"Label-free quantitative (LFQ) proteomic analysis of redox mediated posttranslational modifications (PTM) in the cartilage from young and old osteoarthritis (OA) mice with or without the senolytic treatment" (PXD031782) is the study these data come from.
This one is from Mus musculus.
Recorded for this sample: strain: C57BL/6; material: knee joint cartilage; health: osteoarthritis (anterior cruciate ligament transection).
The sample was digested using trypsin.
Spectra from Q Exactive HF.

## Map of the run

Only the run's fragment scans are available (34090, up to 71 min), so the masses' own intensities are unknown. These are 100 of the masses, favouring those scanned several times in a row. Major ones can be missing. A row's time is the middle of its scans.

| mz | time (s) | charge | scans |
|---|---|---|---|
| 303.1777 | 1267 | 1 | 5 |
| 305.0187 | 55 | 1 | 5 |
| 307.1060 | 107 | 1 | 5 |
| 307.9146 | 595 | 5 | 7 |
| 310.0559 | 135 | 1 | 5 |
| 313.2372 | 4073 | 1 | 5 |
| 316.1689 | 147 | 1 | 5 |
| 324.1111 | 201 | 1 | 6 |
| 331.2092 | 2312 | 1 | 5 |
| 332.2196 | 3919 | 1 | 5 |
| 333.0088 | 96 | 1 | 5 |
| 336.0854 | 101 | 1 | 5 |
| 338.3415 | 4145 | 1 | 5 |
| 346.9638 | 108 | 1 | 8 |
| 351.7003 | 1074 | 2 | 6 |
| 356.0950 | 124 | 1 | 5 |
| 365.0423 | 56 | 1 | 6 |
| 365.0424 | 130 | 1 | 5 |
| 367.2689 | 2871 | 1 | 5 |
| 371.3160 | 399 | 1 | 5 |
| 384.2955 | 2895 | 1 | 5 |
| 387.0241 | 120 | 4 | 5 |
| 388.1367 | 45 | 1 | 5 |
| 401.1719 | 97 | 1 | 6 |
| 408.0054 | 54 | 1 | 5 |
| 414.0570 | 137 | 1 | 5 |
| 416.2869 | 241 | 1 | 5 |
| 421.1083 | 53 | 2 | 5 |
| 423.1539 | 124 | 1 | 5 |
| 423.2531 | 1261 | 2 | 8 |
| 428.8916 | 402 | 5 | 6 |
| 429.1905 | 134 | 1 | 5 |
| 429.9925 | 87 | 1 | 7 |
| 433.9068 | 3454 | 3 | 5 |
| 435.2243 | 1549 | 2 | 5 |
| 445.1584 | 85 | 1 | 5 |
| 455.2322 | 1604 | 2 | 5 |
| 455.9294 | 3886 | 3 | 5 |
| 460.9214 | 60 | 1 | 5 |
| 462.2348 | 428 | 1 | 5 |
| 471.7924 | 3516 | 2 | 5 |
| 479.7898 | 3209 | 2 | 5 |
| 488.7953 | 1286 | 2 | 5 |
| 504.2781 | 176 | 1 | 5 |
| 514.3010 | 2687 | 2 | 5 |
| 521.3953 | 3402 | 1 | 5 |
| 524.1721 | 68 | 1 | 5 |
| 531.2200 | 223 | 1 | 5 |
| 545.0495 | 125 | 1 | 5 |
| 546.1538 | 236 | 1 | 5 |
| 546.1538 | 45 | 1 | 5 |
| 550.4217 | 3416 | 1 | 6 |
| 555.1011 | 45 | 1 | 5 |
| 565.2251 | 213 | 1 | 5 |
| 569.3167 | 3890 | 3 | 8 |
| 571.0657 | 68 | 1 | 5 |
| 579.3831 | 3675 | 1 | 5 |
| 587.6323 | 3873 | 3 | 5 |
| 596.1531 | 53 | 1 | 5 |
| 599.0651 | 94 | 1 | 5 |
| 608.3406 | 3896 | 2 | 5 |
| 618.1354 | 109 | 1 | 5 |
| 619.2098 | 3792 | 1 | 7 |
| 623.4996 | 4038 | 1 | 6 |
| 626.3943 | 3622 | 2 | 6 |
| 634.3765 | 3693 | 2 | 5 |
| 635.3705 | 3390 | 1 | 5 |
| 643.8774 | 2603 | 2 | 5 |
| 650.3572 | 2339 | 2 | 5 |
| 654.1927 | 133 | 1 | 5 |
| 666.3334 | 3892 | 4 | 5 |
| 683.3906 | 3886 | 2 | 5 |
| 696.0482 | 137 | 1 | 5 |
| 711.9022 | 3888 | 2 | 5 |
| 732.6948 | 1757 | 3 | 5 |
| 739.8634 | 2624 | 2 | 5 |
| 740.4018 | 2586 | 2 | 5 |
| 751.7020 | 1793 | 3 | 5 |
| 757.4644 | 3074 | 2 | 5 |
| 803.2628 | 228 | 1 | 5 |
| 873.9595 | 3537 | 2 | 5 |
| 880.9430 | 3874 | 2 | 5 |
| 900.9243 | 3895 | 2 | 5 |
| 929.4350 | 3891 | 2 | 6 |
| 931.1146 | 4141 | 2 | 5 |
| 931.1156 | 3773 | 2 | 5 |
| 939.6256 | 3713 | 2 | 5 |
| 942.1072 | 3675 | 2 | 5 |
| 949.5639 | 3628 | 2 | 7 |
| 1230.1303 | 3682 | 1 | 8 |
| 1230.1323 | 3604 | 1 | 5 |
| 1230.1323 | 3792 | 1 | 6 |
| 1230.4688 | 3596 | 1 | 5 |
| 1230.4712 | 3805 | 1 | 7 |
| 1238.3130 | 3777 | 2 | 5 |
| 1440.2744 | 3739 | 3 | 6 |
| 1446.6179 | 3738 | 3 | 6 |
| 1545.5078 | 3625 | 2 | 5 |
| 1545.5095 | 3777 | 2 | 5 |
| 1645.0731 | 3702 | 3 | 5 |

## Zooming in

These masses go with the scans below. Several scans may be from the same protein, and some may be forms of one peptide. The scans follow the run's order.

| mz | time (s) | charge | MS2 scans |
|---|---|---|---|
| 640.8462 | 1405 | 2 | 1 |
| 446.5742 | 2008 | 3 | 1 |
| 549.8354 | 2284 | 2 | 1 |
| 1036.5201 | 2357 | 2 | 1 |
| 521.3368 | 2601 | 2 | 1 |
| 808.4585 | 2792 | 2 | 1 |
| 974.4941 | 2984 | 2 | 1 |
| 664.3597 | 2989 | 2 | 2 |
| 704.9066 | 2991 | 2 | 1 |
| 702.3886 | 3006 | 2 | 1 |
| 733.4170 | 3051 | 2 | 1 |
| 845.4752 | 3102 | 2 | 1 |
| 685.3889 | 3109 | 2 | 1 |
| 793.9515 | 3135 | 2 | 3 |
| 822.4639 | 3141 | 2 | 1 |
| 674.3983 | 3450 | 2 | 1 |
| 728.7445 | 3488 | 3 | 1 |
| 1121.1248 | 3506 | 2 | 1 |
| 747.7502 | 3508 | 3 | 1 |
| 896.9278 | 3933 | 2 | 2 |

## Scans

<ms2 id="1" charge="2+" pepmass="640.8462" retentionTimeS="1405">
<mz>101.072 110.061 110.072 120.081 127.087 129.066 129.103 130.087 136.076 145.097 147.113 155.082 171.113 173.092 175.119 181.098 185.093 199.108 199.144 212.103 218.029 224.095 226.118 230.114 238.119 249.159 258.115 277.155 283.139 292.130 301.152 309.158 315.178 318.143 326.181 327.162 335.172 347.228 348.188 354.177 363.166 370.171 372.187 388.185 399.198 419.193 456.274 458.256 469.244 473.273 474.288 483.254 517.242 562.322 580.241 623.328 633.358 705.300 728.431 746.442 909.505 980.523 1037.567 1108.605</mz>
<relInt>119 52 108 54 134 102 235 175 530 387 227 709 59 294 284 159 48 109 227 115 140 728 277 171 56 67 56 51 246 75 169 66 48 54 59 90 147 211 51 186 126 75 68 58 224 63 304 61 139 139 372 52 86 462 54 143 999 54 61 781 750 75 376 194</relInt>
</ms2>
Peptide: ATAGAYIASQTVK (99%)
Fragment assignments:
y1	147.113
y3	347.228
y5	562.322
y6	633.358
y7	746.442
y8	909.505
y10	1037.567
y11	1108.605
b2	173.092
b4	301.152
b5	372.187
y1-H2O	129.103
y1-NH3	130.087
y4-NH3	458.256
y7-H2O	728.431
b2-H2O	155.082
b3-H2O	226.118
b4-H2O	283.139
b5-H2O	354.177
b6-H2O	517.242
a2	145.097
int. AG	129.066
int. QT-H2O	212.103
int. QT	230.114
int. YI-CO	249.159
int. YI	277.155
int. GAY	292.130
int. AGAY	363.166
int. ASQT	388.185
imm. Q	101.072
imm. Y	136.076

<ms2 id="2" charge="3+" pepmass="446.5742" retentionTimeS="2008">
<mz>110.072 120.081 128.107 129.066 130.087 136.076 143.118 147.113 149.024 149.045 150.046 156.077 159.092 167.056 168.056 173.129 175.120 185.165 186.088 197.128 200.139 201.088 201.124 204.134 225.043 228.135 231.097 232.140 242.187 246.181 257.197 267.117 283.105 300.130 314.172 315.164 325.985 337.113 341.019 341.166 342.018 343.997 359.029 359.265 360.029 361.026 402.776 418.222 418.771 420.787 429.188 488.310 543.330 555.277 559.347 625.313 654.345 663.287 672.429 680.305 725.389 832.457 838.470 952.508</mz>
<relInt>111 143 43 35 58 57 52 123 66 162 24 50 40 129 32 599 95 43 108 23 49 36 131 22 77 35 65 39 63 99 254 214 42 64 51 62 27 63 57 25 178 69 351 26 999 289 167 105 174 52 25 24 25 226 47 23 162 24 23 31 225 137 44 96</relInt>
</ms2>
Peptide: SIGQNLAVHWGR (99%)
Fragment assignments:
y1	175.120
y2	232.140
y3	418.222
y4	555.277
y5	654.345
y6	725.389
y7	838.470
y8	952.508
b2	201.124
a2	173.129
int. GQN	300.130
imm. H	110.072
imm. W	159.092

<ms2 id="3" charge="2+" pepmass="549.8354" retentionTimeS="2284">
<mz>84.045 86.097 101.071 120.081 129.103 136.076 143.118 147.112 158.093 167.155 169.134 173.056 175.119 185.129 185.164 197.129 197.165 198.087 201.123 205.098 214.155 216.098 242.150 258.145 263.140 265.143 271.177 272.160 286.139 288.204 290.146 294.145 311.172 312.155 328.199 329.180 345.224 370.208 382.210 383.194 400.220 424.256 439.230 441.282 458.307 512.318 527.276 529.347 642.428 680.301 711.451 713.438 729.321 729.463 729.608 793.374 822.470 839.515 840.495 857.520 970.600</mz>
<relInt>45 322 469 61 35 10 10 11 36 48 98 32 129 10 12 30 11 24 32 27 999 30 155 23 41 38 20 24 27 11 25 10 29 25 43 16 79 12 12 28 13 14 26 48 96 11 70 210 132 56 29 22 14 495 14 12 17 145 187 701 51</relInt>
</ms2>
Peptide: (+57.02)-ALQSLALGLR (85%); alternatively something else (15%)
Fragment assignments:
y1	175.119
y2	288.204
y3	345.224
y4	458.307
y5	529.347
y6	642.428
y7	729.463
y8	857.520
y9	970.600
b2	242.150
b3	370.208
y1-NH3	158.093
y2-NH3	271.177
y3-NH3	328.199
y4-NH3	441.282
y5-NH3	512.318
y7-H2O	711.451
y8-H2O	839.515
y8-NH3	840.495
b4-H2O	439.230
a1	101.071
a2	214.155
int. LA	185.129
int. QS-H2O	198.087
int. SL	201.123
int. QS	216.098
int. SLA	272.160
int. LQS-H2O	311.172
int. LQS	329.180
int. QSLA	400.220
imm. Q-NH3	84.045
imm. L/I	86.097

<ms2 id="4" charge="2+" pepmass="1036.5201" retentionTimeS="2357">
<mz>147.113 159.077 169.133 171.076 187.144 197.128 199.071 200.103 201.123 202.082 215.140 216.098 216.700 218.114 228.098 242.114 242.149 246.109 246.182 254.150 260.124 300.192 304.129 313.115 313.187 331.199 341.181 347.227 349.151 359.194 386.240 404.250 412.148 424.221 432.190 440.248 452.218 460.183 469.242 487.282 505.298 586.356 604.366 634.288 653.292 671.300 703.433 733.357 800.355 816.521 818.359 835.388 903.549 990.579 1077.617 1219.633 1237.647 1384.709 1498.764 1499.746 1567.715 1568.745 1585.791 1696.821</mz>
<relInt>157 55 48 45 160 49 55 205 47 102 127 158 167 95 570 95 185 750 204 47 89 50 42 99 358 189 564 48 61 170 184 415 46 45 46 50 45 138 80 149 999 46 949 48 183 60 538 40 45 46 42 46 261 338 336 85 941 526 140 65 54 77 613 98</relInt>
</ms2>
Peptide: SGTLQSNFC(+57.02)SSSLVVTGTVK (99%)
Fragment assignments:
y1	147.113
y2	246.182
y3	347.227
y4	404.250
y5	505.298
y6	604.366
y7	703.433
y8	816.521
y9	903.549
y10	990.579
y11	1077.617
y12	1237.647
y13	1384.709
y14	1498.764
y15	1585.791
b3	246.109
b4	359.194
b8	835.388
y4-H2O	386.240
y5-H2O	487.282
y6-H2O	586.356
y12-H2O	1219.633
y15-NH3	1568.745
y16-NH3	1696.821
b3-H2O	228.098
b4-H2O	341.181
b5-H2O	469.242
b7-NH3	671.300
b8-NH3	818.359
a3	218.114
a4	331.199
int. GT	159.077
int. TL-CO	187.144
int. TL-H2O	197.128
int. SL	201.123
int. SN	202.082
int. TL	215.140
int. QS	216.098
int. TGT-H2O	242.114
int. LQ	242.149
int. TGT	260.124
int. SLV	300.192
int. SNF	349.151

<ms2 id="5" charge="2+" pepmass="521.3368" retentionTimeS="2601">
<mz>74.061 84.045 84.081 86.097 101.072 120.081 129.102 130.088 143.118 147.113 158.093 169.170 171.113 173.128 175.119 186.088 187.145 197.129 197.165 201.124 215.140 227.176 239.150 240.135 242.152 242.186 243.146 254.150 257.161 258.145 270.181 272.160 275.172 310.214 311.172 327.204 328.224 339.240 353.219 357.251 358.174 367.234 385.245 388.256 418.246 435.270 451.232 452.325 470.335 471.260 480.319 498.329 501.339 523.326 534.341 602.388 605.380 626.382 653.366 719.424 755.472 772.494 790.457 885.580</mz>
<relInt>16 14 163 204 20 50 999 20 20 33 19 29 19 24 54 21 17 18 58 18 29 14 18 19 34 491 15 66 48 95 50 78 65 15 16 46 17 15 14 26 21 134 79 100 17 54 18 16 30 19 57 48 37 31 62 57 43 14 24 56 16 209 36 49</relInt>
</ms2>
Peptide: (+57.02)-VLGLTLLQK (90%)
Fragment assignments:
y1	147.113
y2	275.172
y3	388.256
y4	501.339
y5	602.388
y7	772.494
y8	885.580
b2	270.181
b3	327.204
y1-NH3	130.088
y2-H2O	257.161
y2-NH3	258.145
y7-NH3	755.472
b5-H2O	523.326
a1	129.102
a2	242.186
int. LG-CO	143.118
int. LG	171.113
int. LT-CO	187.145
int. LT-H2O	197.129
int. LT	215.140
int. LL	227.176
int. LQ	242.152
int. GLT-H2O	254.150
int. GLT	272.160
int. LTL-H2O	310.214
int. LTL	328.224
int. LGLT	385.245
imm. T	74.061
imm. Q-NH3	84.045
imm. K-NH3	84.081
imm. L/I	86.097
imm. Q	101.072

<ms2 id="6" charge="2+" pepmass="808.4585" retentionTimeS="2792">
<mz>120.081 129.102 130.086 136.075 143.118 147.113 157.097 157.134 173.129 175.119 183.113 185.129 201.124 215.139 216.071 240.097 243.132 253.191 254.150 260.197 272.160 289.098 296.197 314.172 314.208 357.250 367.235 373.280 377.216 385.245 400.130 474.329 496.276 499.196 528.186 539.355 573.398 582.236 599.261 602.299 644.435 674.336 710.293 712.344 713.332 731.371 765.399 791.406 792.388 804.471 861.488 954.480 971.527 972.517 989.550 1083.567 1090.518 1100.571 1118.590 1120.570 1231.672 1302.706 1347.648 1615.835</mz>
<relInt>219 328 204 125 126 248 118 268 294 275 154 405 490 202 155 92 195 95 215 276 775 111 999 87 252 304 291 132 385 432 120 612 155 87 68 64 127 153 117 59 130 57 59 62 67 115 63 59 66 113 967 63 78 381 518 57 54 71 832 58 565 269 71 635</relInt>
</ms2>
Peptide: ISLALEQGC(+57.02)AVTLLK (99%)
Fragment assignments:
y1	147.113
y2	260.197
y3	373.280
y4	474.329
y5	573.398
y6	644.435
y7	804.471
y8	861.488
y9	989.550
y10	1118.590
y11	1231.672
y12	1302.706
b2	201.124
b3	314.208
b4	385.245
y1-H2O	129.102
y1-NH3	130.086
y9-H2O	971.527
y9-NH3	972.517
y10-H2O	1100.571
b2-H2O	183.113
b3-H2O	296.197
b4-H2O	367.235
b9-H2O	954.480
a2	173.129
a4	357.250
int. LA-CO	157.134
int. LA	185.129
int. TL	215.139
int. LE	243.132
int. SLA-H2O	254.150
int. SLA	272.160
int. GC(+57.02)A	289.098
int. ALE	314.172

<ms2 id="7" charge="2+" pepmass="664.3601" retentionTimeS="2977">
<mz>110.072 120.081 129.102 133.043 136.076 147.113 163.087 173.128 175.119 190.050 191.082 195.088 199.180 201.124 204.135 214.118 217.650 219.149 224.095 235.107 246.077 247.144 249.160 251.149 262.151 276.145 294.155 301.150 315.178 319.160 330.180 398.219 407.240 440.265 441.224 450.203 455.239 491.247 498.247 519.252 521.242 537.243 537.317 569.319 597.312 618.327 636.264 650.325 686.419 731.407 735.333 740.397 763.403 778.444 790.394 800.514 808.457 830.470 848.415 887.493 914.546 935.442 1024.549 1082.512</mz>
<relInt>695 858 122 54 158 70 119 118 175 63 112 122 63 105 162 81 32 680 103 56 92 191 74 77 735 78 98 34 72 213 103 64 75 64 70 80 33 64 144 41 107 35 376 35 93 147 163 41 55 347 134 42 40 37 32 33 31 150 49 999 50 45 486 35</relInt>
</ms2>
Peptide: (+43.01)-FLHGVIVAADSR (85%); alternatively something else (15%)
Fragment assignments:
y1	175.119
y2	262.151
y5	519.252
y6	618.327
y7	731.407
y8	830.470
y9	887.493
y10	1024.549
y11^2+	569.319
b1	191.082
b3	441.224
b4	498.247
b5	597.312
y6-NH3^2+	301.150
a1	163.087
int. HG	195.088
int. LH	251.149
int. HGV	294.155
int. LHGV	407.240
imm. H	110.072
imm. F	120.081

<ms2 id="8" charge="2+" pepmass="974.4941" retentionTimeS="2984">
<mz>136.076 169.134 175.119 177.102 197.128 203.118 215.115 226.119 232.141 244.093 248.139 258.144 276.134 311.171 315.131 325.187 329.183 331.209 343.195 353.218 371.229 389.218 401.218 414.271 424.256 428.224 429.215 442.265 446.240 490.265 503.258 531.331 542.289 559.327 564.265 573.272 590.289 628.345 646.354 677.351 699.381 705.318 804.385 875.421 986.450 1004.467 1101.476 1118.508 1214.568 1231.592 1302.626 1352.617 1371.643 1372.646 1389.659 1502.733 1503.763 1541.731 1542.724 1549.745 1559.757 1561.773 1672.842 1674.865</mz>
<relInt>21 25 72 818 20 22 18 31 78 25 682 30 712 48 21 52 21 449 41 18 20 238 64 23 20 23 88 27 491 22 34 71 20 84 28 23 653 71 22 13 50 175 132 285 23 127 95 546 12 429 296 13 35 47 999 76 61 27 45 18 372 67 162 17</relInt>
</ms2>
Peptide: (+57.02)-FALGISAINEAVDSGDVGR (65%); alternatively something else (35%)
Fragment assignments:
y1	175.119
y2	232.141
y3	331.209
y5	503.258
y6	590.289
y7	705.318
y8	804.385
y9	875.421
y10	1004.467
y11	1118.508
y12	1231.592
y13	1302.626
y14	1389.659
y16	1559.757
y17	1672.842
b2	276.134
b3	389.218
b4	446.240
b5	559.327
b6	646.354
y2-NH3	215.115
y4-H2O	428.224
y10-H2O	986.450
y11-NH3	1101.476
y12-NH3	1214.568
y14-H2O	1371.643
y14-NH3	1372.646
b6-H2O	628.345
b7-H2O	699.381
a1	177.102
a2	248.139
a5	531.331
int. NE	244.093
int. GIS	258.144
int. NEA	315.131
int. GISA	329.183
int. LGIS	371.229

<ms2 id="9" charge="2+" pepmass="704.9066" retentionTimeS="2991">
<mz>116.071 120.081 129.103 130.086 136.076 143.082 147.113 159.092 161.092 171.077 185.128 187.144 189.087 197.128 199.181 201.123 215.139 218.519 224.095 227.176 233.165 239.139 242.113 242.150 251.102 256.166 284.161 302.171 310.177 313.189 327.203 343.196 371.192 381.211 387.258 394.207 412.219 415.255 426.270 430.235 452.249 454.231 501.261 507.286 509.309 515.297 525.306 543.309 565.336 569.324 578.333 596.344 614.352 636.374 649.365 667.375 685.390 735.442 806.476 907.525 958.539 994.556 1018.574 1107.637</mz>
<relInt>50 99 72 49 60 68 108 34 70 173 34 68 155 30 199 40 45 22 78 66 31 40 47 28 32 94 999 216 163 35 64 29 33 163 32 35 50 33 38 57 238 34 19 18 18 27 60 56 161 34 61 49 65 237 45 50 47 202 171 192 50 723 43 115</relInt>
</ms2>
Peptide: STLISTAVALAAYK (99%)
Fragment assignments:
y1	147.113
y2	310.177
y3	381.211
y4	452.249
y5	565.336
y6	636.374
y7	735.442
y8	806.476
y9	907.525
y10	994.556
y11	1107.637
b2	189.087
b3	302.171
b4	415.255
y1-H2O	129.103
y1-NH3	130.086
b2-H2O	171.077
b3-H2O	284.161
a2	161.092
a4	387.258
int. AA	143.082
int. AL	185.128
int. TL-CO	187.144
int. TL-H2O	197.128
int. LI-CO	199.181
int. IS	201.123
int. TL	215.139
int. LI	227.176
int. AVA	242.150
int. ALA	256.166
int. ALAA	327.203
int. TAVA	343.196
imm. Y	136.076

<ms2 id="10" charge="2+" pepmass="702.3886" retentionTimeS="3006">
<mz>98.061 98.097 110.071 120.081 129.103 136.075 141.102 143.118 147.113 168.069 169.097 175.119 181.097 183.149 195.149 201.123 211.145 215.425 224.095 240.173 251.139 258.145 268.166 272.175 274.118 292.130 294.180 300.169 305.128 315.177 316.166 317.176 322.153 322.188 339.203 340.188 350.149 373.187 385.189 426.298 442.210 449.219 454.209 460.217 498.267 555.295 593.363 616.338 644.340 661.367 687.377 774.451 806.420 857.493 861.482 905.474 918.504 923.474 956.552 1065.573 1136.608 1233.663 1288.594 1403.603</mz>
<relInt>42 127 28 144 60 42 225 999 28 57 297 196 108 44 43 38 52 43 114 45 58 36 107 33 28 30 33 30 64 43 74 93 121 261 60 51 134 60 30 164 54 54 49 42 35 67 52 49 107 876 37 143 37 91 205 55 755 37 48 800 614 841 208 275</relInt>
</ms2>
Peptide: (+57.02)-IPAFGSIPIEFR (85%); alternatively something else (15%)
Fragment assignments:
y1	175.119
y2	322.188
y5	661.367
y6	774.451
y7	861.482
y8	918.504
y9	1065.573
y10	1136.608
y11	1233.663
b2	268.166
b3	339.203
y5-NH3	644.340
a1	143.118
a2	240.173
int. PA-CO	141.102
int. PA	169.097
int. IP-CO	183.149
int. SI	201.123
int. IP	211.145
int. GSI	258.145
int. FGS-H2O	274.118
int. FGS	292.130
int. PAF	316.166
int. PIE	340.188
int. PAFG	373.187
int. PAFGS	460.217
imm. F	120.081

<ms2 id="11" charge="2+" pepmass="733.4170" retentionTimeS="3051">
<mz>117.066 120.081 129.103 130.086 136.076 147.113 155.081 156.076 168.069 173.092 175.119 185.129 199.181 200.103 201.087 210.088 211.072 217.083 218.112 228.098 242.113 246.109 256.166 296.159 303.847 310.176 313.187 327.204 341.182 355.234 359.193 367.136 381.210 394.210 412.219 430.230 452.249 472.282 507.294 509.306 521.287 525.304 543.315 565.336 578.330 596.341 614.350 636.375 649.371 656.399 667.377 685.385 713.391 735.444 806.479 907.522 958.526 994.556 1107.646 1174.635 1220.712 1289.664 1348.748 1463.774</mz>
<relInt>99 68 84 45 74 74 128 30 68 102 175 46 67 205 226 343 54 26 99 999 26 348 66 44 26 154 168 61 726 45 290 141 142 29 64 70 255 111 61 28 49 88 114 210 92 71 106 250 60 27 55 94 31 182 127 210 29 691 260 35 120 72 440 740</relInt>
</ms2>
Against scan 9, the neutral mass is about 57.02 Da heavier. The peaks in common include that scan's y4, y5, y6, y7, y8, y9, y10 and y11. Moved by the same mass: scan 9's b2 to 246.109, b3 to 359.193, b4 to 472.282.
Peptide: (+57.02)-STLISTAVALAAYK (65%); alternatively something else (35%)
Fragment assignments:
y1	147.113
y2	310.176
y3	381.210
y4	452.249
y5	565.336
y6	636.375
y7	735.444
y8	806.479
y9	907.522
y10	994.556
y11	1107.646
y12	1220.712
b2	246.109
b3	359.193
b4	472.282
y1-H2O	129.103
y1-NH3	130.086
b2-H2O	228.098
b3-H2O	341.182
b7-H2O	713.391
a1	117.066
a2	218.112
int. TA-H2O	155.081
int. TA	173.092
int. AL	185.129
int. ALA	256.166
int. ALAA	327.204
int. AVAL	355.234
imm. Y	136.076

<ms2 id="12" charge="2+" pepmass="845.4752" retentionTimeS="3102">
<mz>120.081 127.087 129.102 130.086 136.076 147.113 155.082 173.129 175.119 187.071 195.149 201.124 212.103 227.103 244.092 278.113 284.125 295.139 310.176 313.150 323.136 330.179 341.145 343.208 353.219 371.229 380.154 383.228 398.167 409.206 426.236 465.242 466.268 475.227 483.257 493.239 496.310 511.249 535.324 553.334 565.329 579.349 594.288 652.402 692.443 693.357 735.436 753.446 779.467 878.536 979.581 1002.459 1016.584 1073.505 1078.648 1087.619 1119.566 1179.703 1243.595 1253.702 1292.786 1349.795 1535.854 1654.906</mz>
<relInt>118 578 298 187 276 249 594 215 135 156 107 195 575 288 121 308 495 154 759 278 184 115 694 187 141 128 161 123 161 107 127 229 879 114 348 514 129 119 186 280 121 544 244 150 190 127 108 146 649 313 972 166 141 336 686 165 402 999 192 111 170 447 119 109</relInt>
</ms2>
Peptide: GPGEGLTVTVSLLGVYK (99%)
Fragment assignments:
y1	147.113
y2	310.176
y4	466.268
y5	579.349
y6	692.443
y7	779.467
y8	878.536
y9	979.581
y10	1078.648
y11	1179.703
y12	1292.786
y13	1349.795
y15	1535.854
b2	155.082
b3	212.103
b4	341.145
b5	398.167
b6	511.249
y1-H2O	129.102
y1-NH3	130.086
b4-H2O	323.136
b5-H2O	380.154
b6-H2O	493.239
b7-H2O	594.288
b8-H2O	693.357
a2	127.087
a4	313.150
a6	483.257
int. TV-CO	173.129
int. GE	187.071
int. TV	201.124
int. GEG	244.092
int. PGE	284.125
int. GLTV	371.229
imm. Y	136.076

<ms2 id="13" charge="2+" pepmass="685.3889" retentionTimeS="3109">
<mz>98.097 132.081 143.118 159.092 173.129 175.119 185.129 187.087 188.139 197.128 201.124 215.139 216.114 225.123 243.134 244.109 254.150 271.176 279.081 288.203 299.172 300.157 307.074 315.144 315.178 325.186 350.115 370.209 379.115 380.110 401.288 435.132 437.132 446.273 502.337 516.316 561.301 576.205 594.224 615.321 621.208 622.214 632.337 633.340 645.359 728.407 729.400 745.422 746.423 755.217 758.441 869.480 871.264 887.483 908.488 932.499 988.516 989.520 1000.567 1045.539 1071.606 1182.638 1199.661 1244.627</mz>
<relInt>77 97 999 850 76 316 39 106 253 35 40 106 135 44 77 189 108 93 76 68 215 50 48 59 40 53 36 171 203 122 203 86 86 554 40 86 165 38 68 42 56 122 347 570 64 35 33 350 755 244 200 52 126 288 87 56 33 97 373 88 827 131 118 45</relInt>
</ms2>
Peptide: (+57.02)-IQAIELEDLLR (90%)
Fragment assignments:
y1	175.119
y2	288.203
y3	401.288
y4	516.316
y5	645.359
y6	758.441
y7	887.483
y8	1000.567
y9	1071.606
y10	1199.661
b2	299.172
b3	370.209
y7-H2O	869.480
y10-NH3	1182.638
a1	143.118
a2	271.176

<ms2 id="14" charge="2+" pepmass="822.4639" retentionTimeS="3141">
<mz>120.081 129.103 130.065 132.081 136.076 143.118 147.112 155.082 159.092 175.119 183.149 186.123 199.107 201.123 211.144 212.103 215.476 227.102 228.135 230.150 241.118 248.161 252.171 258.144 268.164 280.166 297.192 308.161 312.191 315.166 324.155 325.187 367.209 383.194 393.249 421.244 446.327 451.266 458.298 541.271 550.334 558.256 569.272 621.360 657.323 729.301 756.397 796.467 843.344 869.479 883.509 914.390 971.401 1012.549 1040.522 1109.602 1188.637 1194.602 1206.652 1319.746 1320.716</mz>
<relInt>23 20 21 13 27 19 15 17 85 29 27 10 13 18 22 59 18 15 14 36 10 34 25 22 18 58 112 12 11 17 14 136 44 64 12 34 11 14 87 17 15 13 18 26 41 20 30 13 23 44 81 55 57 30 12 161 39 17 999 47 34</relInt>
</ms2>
Peptide: (+57.02)-GPILPPESFVVLYR (65%); alternatively something else (35%)
Fragment assignments:
y1	175.119
y3	451.266
y4	550.334
y6	796.467
y7	883.509
y8	1012.549
y9	1109.602
y10	1206.652
y11	1319.746
b2	212.103
b3	325.187
y10-H2O	1188.637
a3	297.192
int. PI-CO	183.149
int. PE-CO	199.107
int. PI	211.144
int. PE	227.102
int. PPE	324.155
int. PPESF	558.256
int. PPESFV	657.323
imm. F	120.081
imm. Y	136.076

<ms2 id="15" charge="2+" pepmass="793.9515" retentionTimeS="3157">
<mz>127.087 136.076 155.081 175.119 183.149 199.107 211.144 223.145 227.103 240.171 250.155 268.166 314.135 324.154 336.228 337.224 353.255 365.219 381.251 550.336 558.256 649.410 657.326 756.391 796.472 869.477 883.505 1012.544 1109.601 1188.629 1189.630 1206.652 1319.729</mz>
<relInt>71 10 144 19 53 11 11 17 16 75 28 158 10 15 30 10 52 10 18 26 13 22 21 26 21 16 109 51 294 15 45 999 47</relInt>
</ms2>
Peptide: GPILPPESFVVLYR (99%)
Fragment assignments:
y1	175.119
y4	550.336
y5	649.410
y6	796.472
y7	883.505
y8	1012.544
y9	1109.601
y10	1206.652
y11	1319.729
b2	155.081
b3	268.166
b4	381.251
y10-NH3	1189.630
b3-H2O	250.155
a2	127.087
a3	240.171
a4	353.255
int. PI-CO	183.149
int. PE-CO	199.107
int. PI	211.144
int. PE	227.103
int. PES	314.135
int. PPE	324.154
int. PPESF	558.256
int. PPESFV	657.326
imm. Y	136.076

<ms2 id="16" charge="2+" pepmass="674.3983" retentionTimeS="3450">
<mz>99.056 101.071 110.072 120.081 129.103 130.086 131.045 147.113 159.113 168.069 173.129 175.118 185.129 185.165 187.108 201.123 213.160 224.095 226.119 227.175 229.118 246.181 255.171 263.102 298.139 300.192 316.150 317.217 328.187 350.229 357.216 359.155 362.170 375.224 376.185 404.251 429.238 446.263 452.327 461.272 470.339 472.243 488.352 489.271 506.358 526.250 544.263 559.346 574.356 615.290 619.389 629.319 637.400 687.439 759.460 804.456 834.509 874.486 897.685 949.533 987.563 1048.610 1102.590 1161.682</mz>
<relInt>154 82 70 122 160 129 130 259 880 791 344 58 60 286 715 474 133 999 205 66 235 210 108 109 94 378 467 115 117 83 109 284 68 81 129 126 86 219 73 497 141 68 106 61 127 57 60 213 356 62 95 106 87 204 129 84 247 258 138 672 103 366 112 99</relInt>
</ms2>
Peptide: SVLVDFLIGSGLK (99%)
Fragment assignments:
y1	147.113
y3	317.217
y4	404.251
y5	461.272
y6	574.356
y7	687.439
y8	834.509
y9	949.533
y10	1048.610
y11	1161.682
b2	187.108
b3	300.192
y1-H2O	129.103
y1-NH3	130.086
a2	159.113
int. LVD	328.187
int. VDF	362.170
int. DFL	376.185
int. DFLI	489.271
imm. F	120.081

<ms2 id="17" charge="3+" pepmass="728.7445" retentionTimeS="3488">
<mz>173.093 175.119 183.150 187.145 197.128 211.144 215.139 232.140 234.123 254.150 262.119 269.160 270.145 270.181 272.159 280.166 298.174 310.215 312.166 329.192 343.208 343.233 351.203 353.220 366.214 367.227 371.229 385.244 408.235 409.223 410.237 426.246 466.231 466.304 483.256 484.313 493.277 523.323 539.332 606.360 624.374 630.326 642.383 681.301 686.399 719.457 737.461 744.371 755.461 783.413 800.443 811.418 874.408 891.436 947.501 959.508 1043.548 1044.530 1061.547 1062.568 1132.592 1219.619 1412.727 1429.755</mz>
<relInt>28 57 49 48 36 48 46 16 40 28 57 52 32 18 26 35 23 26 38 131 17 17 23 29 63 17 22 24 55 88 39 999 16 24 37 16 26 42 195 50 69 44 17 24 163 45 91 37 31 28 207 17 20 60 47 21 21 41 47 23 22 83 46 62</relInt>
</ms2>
Peptide: LTLGVGTLPLSANFNFIPPGR (99%)
Fragment assignments:
y1	175.119
y2	232.140
y3	329.192
y4	426.246
y5	539.332
y6	686.399
y7	800.443
y8	947.501
y9	1061.547
y10	1132.592
y11	1219.619
y13	1429.755
b2	215.139
b4	385.244
b5	484.313
b7	642.383
b8	755.461
y3-NH3	312.166
y4-H2O	408.235
y4-NH3	409.223
y7-NH3	783.413
y9-NH3	1044.530
y13-NH3	1412.727
b2-H2O	197.128
b3-H2O	310.215
b5-H2O	466.304
b6-H2O	523.323
b7-H2O	624.374
b8-H2O	737.461
a2	187.145
int. LP-CO	183.150
int. LP	211.144
int. NF-CO	234.123
int. TLG-H2O	254.150
int. NF	262.119
int. LGV	270.181
int. TLG	272.159
int. PLS-H2O	280.166
int. PLS	298.174
int. TLGV	371.229
int. PLSAN	483.256
int. PLSANF	630.326

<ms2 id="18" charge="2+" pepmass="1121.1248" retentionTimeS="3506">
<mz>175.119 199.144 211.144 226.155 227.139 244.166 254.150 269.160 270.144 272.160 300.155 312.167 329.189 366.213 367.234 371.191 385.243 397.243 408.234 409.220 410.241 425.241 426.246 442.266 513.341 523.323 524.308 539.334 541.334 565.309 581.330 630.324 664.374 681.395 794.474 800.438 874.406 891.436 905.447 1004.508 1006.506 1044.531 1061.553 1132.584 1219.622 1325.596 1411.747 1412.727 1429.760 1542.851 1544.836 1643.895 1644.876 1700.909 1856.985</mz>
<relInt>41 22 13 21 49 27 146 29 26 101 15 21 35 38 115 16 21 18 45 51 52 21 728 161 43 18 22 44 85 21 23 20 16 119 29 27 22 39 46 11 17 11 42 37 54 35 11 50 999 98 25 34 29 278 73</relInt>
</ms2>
Relative to scan 17, the neutral mass is about 57.02 Da heavier. Recurring here: scan 17's y3, y4, y5, y7, y9, y10, y11 and y13. Shifted by that mass: scan 17's b2 to 272.160, b4 to 442.266, b5 to 541.334.
Peptide: (+57.02)-LTLGVGTLPLSANFNFIPPGR (55%); alternatively something else (45%)
Fragment assignments:
y1	175.119
y3	329.189
y4	426.246
y5	539.334
y7	800.438
y9	1061.553
y10	1132.584
y11	1219.622
y13	1429.760
y14	1542.851
y15	1643.895
y16	1700.909
y18	1856.985
b2	272.160
b3	385.243
b4	442.266
b5	541.334
y3-NH3	312.167
y4-H2O	408.234
y4-NH3	409.220
y9-NH3	1044.531
y13-H2O	1411.747
y13-NH3	1412.727
b2-H2O	254.150
b3-H2O	367.234
b5-H2O	523.323
b7-H2O	681.395
b8-H2O	794.474
a2	244.166
a5	513.341
int. LP	211.144
int. PLSANF	630.324

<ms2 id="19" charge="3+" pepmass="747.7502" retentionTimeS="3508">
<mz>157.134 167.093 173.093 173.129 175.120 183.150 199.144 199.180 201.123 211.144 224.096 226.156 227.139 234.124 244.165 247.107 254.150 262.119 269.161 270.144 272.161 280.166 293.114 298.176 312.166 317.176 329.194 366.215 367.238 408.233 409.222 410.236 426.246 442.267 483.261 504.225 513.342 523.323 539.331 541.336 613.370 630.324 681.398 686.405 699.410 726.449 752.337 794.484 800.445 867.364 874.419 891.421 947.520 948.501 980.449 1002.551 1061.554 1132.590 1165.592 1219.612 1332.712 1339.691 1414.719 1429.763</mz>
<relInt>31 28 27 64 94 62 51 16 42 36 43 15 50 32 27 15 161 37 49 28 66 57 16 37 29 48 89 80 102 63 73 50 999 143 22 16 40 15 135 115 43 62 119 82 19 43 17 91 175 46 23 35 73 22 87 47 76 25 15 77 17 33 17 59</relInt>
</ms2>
Relative to scan 17, this peptide measures about 57.02 Da heavier. Recurring here: scan 17's y5, y6, y7, y8, y9, y10, y11 and y13. Shifted by that mass: that scan's b2 to 272.161, b4 to 442.267, b5 to 541.336, b7 to 699.410.
Peptide: (+57.02)-LTLGVGTLPLSANFNFIPPGR (75%); alternatively something else (25%)
Fragment assignments:
y1	175.120
y3	329.194
y4	426.246
y5	539.331
y6	686.405
y7	800.445
y8	947.520
y9	1061.554
y10	1132.590
y11	1219.612
y12	1332.712
y13	1429.763
b2	272.161
b4	442.267
b5	541.336
b7	699.410
y3-NH3	312.166
y4-H2O	408.233
y4-NH3	409.222
b2-H2O	254.150
b3-H2O	367.238
b5-H2O	523.323
b7-H2O	681.398
b8-H2O	794.484
a2	244.165
a5	513.342
int. LS-CO	173.129
int. LP-CO	183.150
int. LS	201.123
int. LP	211.144
int. NF-CO	234.124
int. NF	262.119
int. PLS-H2O	280.166
int. PLS	298.176
int. PLSAN	483.261
int. PLSANF	630.324

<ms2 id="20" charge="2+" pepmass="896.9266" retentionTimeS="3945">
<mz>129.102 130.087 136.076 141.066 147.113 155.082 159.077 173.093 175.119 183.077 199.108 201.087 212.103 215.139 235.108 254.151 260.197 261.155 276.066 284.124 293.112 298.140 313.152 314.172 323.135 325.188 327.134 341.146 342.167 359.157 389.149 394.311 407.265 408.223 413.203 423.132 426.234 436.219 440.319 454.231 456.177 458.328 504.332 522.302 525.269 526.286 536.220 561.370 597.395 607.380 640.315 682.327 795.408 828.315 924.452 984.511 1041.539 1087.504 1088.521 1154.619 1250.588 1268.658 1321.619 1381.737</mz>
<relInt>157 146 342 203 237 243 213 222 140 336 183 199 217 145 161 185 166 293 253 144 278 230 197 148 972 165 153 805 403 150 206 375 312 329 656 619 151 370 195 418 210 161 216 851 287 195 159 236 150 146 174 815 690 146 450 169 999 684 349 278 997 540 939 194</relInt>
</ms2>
Peptide: EAGTLAYYEIC(+57.02)DFLK (99%)
Fragment assignments:
y1	147.113
y2	260.197
y3	407.265
y5	682.327
y6	795.408
y7	924.452
y8	1087.504
y9	1250.588
y10	1321.619
b2	201.087
b4	359.157
y1-H2O	129.102
y1-NH3	130.087
b2-H2O	183.077
b4-H2O	341.146
b5-H2O	454.231
b6-H2O	525.269
a2	173.093
int. GT-H2O	141.066
int. GT	159.077
int. TL	215.139
int. AY	235.108
int. C(+57.02)D	276.066
int. YE	293.112
int. YY	327.134
int. IC(+57.02)D	389.149
int. C(+57.02)DF	423.132
int. YYE	456.177
int. IC(+57.02)DF	536.220
imm. Y	136.076

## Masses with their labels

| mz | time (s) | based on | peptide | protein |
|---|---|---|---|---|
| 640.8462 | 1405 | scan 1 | ATAGAYIASQTVK | Psmb5 |
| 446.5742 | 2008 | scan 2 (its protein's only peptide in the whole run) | SIGQNLAVHWGR | Crispld2 (rests on one peptide) |
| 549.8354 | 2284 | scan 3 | (+57.02)-ALQSLALGLR | Iqgap1 |
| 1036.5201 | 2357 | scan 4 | SGTLQSNFC(+57.02)SSSLVVTGTVK | Pcolce |
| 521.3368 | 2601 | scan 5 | (+57.02)-VLGLTLLQK | Glo1 |
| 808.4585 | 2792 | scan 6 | ISLALEQGC(+57.02)AVTLLK | Iqgap1 |
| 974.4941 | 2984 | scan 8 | (+57.02)-FALGISAINEAVDSGDVGR (uncertain) | Iqgap1, if the peptide is right |
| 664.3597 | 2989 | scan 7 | (+43.01)-FLHGVIVAADSR | Psmb5 |
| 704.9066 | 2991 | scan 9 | STLISTAVALAAYK | Xdh |
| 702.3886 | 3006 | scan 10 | (+57.02)-IPAFGSIPIEFR | Xdh |
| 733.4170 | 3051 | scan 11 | (+57.02)-STLISTAVALAAYK (uncertain) | Xdh, if the peptide is right |
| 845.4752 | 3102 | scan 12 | GPGEGLTVTVSLLGVYK | Pcolce |
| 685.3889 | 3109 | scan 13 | (+57.02)-IQAIELEDLLR | Bgn |
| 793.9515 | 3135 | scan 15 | GPILPPESFVVLYR | Pcolce |
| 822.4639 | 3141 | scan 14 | (+57.02)-GPILPPESFVVLYR (uncertain) | Pcolce, if the peptide is right |
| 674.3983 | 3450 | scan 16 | SVLVDFLIGSGLK | Isyna1 |
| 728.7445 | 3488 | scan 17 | LTLGVGTLPLSANFNFIPPGR | Cma1 |
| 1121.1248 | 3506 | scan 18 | (+57.02)-LTLGVGTLPLSANFNFIPPGR (uncertain) | Cma1, if the peptide is right |
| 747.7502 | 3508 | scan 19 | (+57.02)-LTLGVGTLPLSANFNFIPPGR (uncertain) | Cma1, if the peptide is right |
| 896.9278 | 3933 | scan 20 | EAGTLAYYEIC(+57.02)DFLK | Chi3l1 |

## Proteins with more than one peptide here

- Scans 1 and 7: 2 peptides of Proteasome subunit beta type-5 (Psmb5, O55234). These scans cover residues 67-91 of its 264 residues.
- Scans 3 and 6: 2 peptides of Ras GTPase-activating-like protein IQGAP1 (Iqgap1, Q9JKF1). These scans cover residues 312-336 of its 1657 residues. Scan 8 may belong here too.
- Scans 4, 12 and 15: 3 peptides of Procollagen C-endopeptidase enhancer 1 (Pcolce, Q61398). These scans cover residues 348-367, 372-388 and 432-445 of its 468 residues. Scan 14 may belong here too.
- Scans 9 and 10: 2 peptides of Xanthine dehydrogenase/oxidase (Xdh, Q00519). These scans cover residues 808-821 and 1232-1243 of its 1335 residues. Scan 11 may belong here too.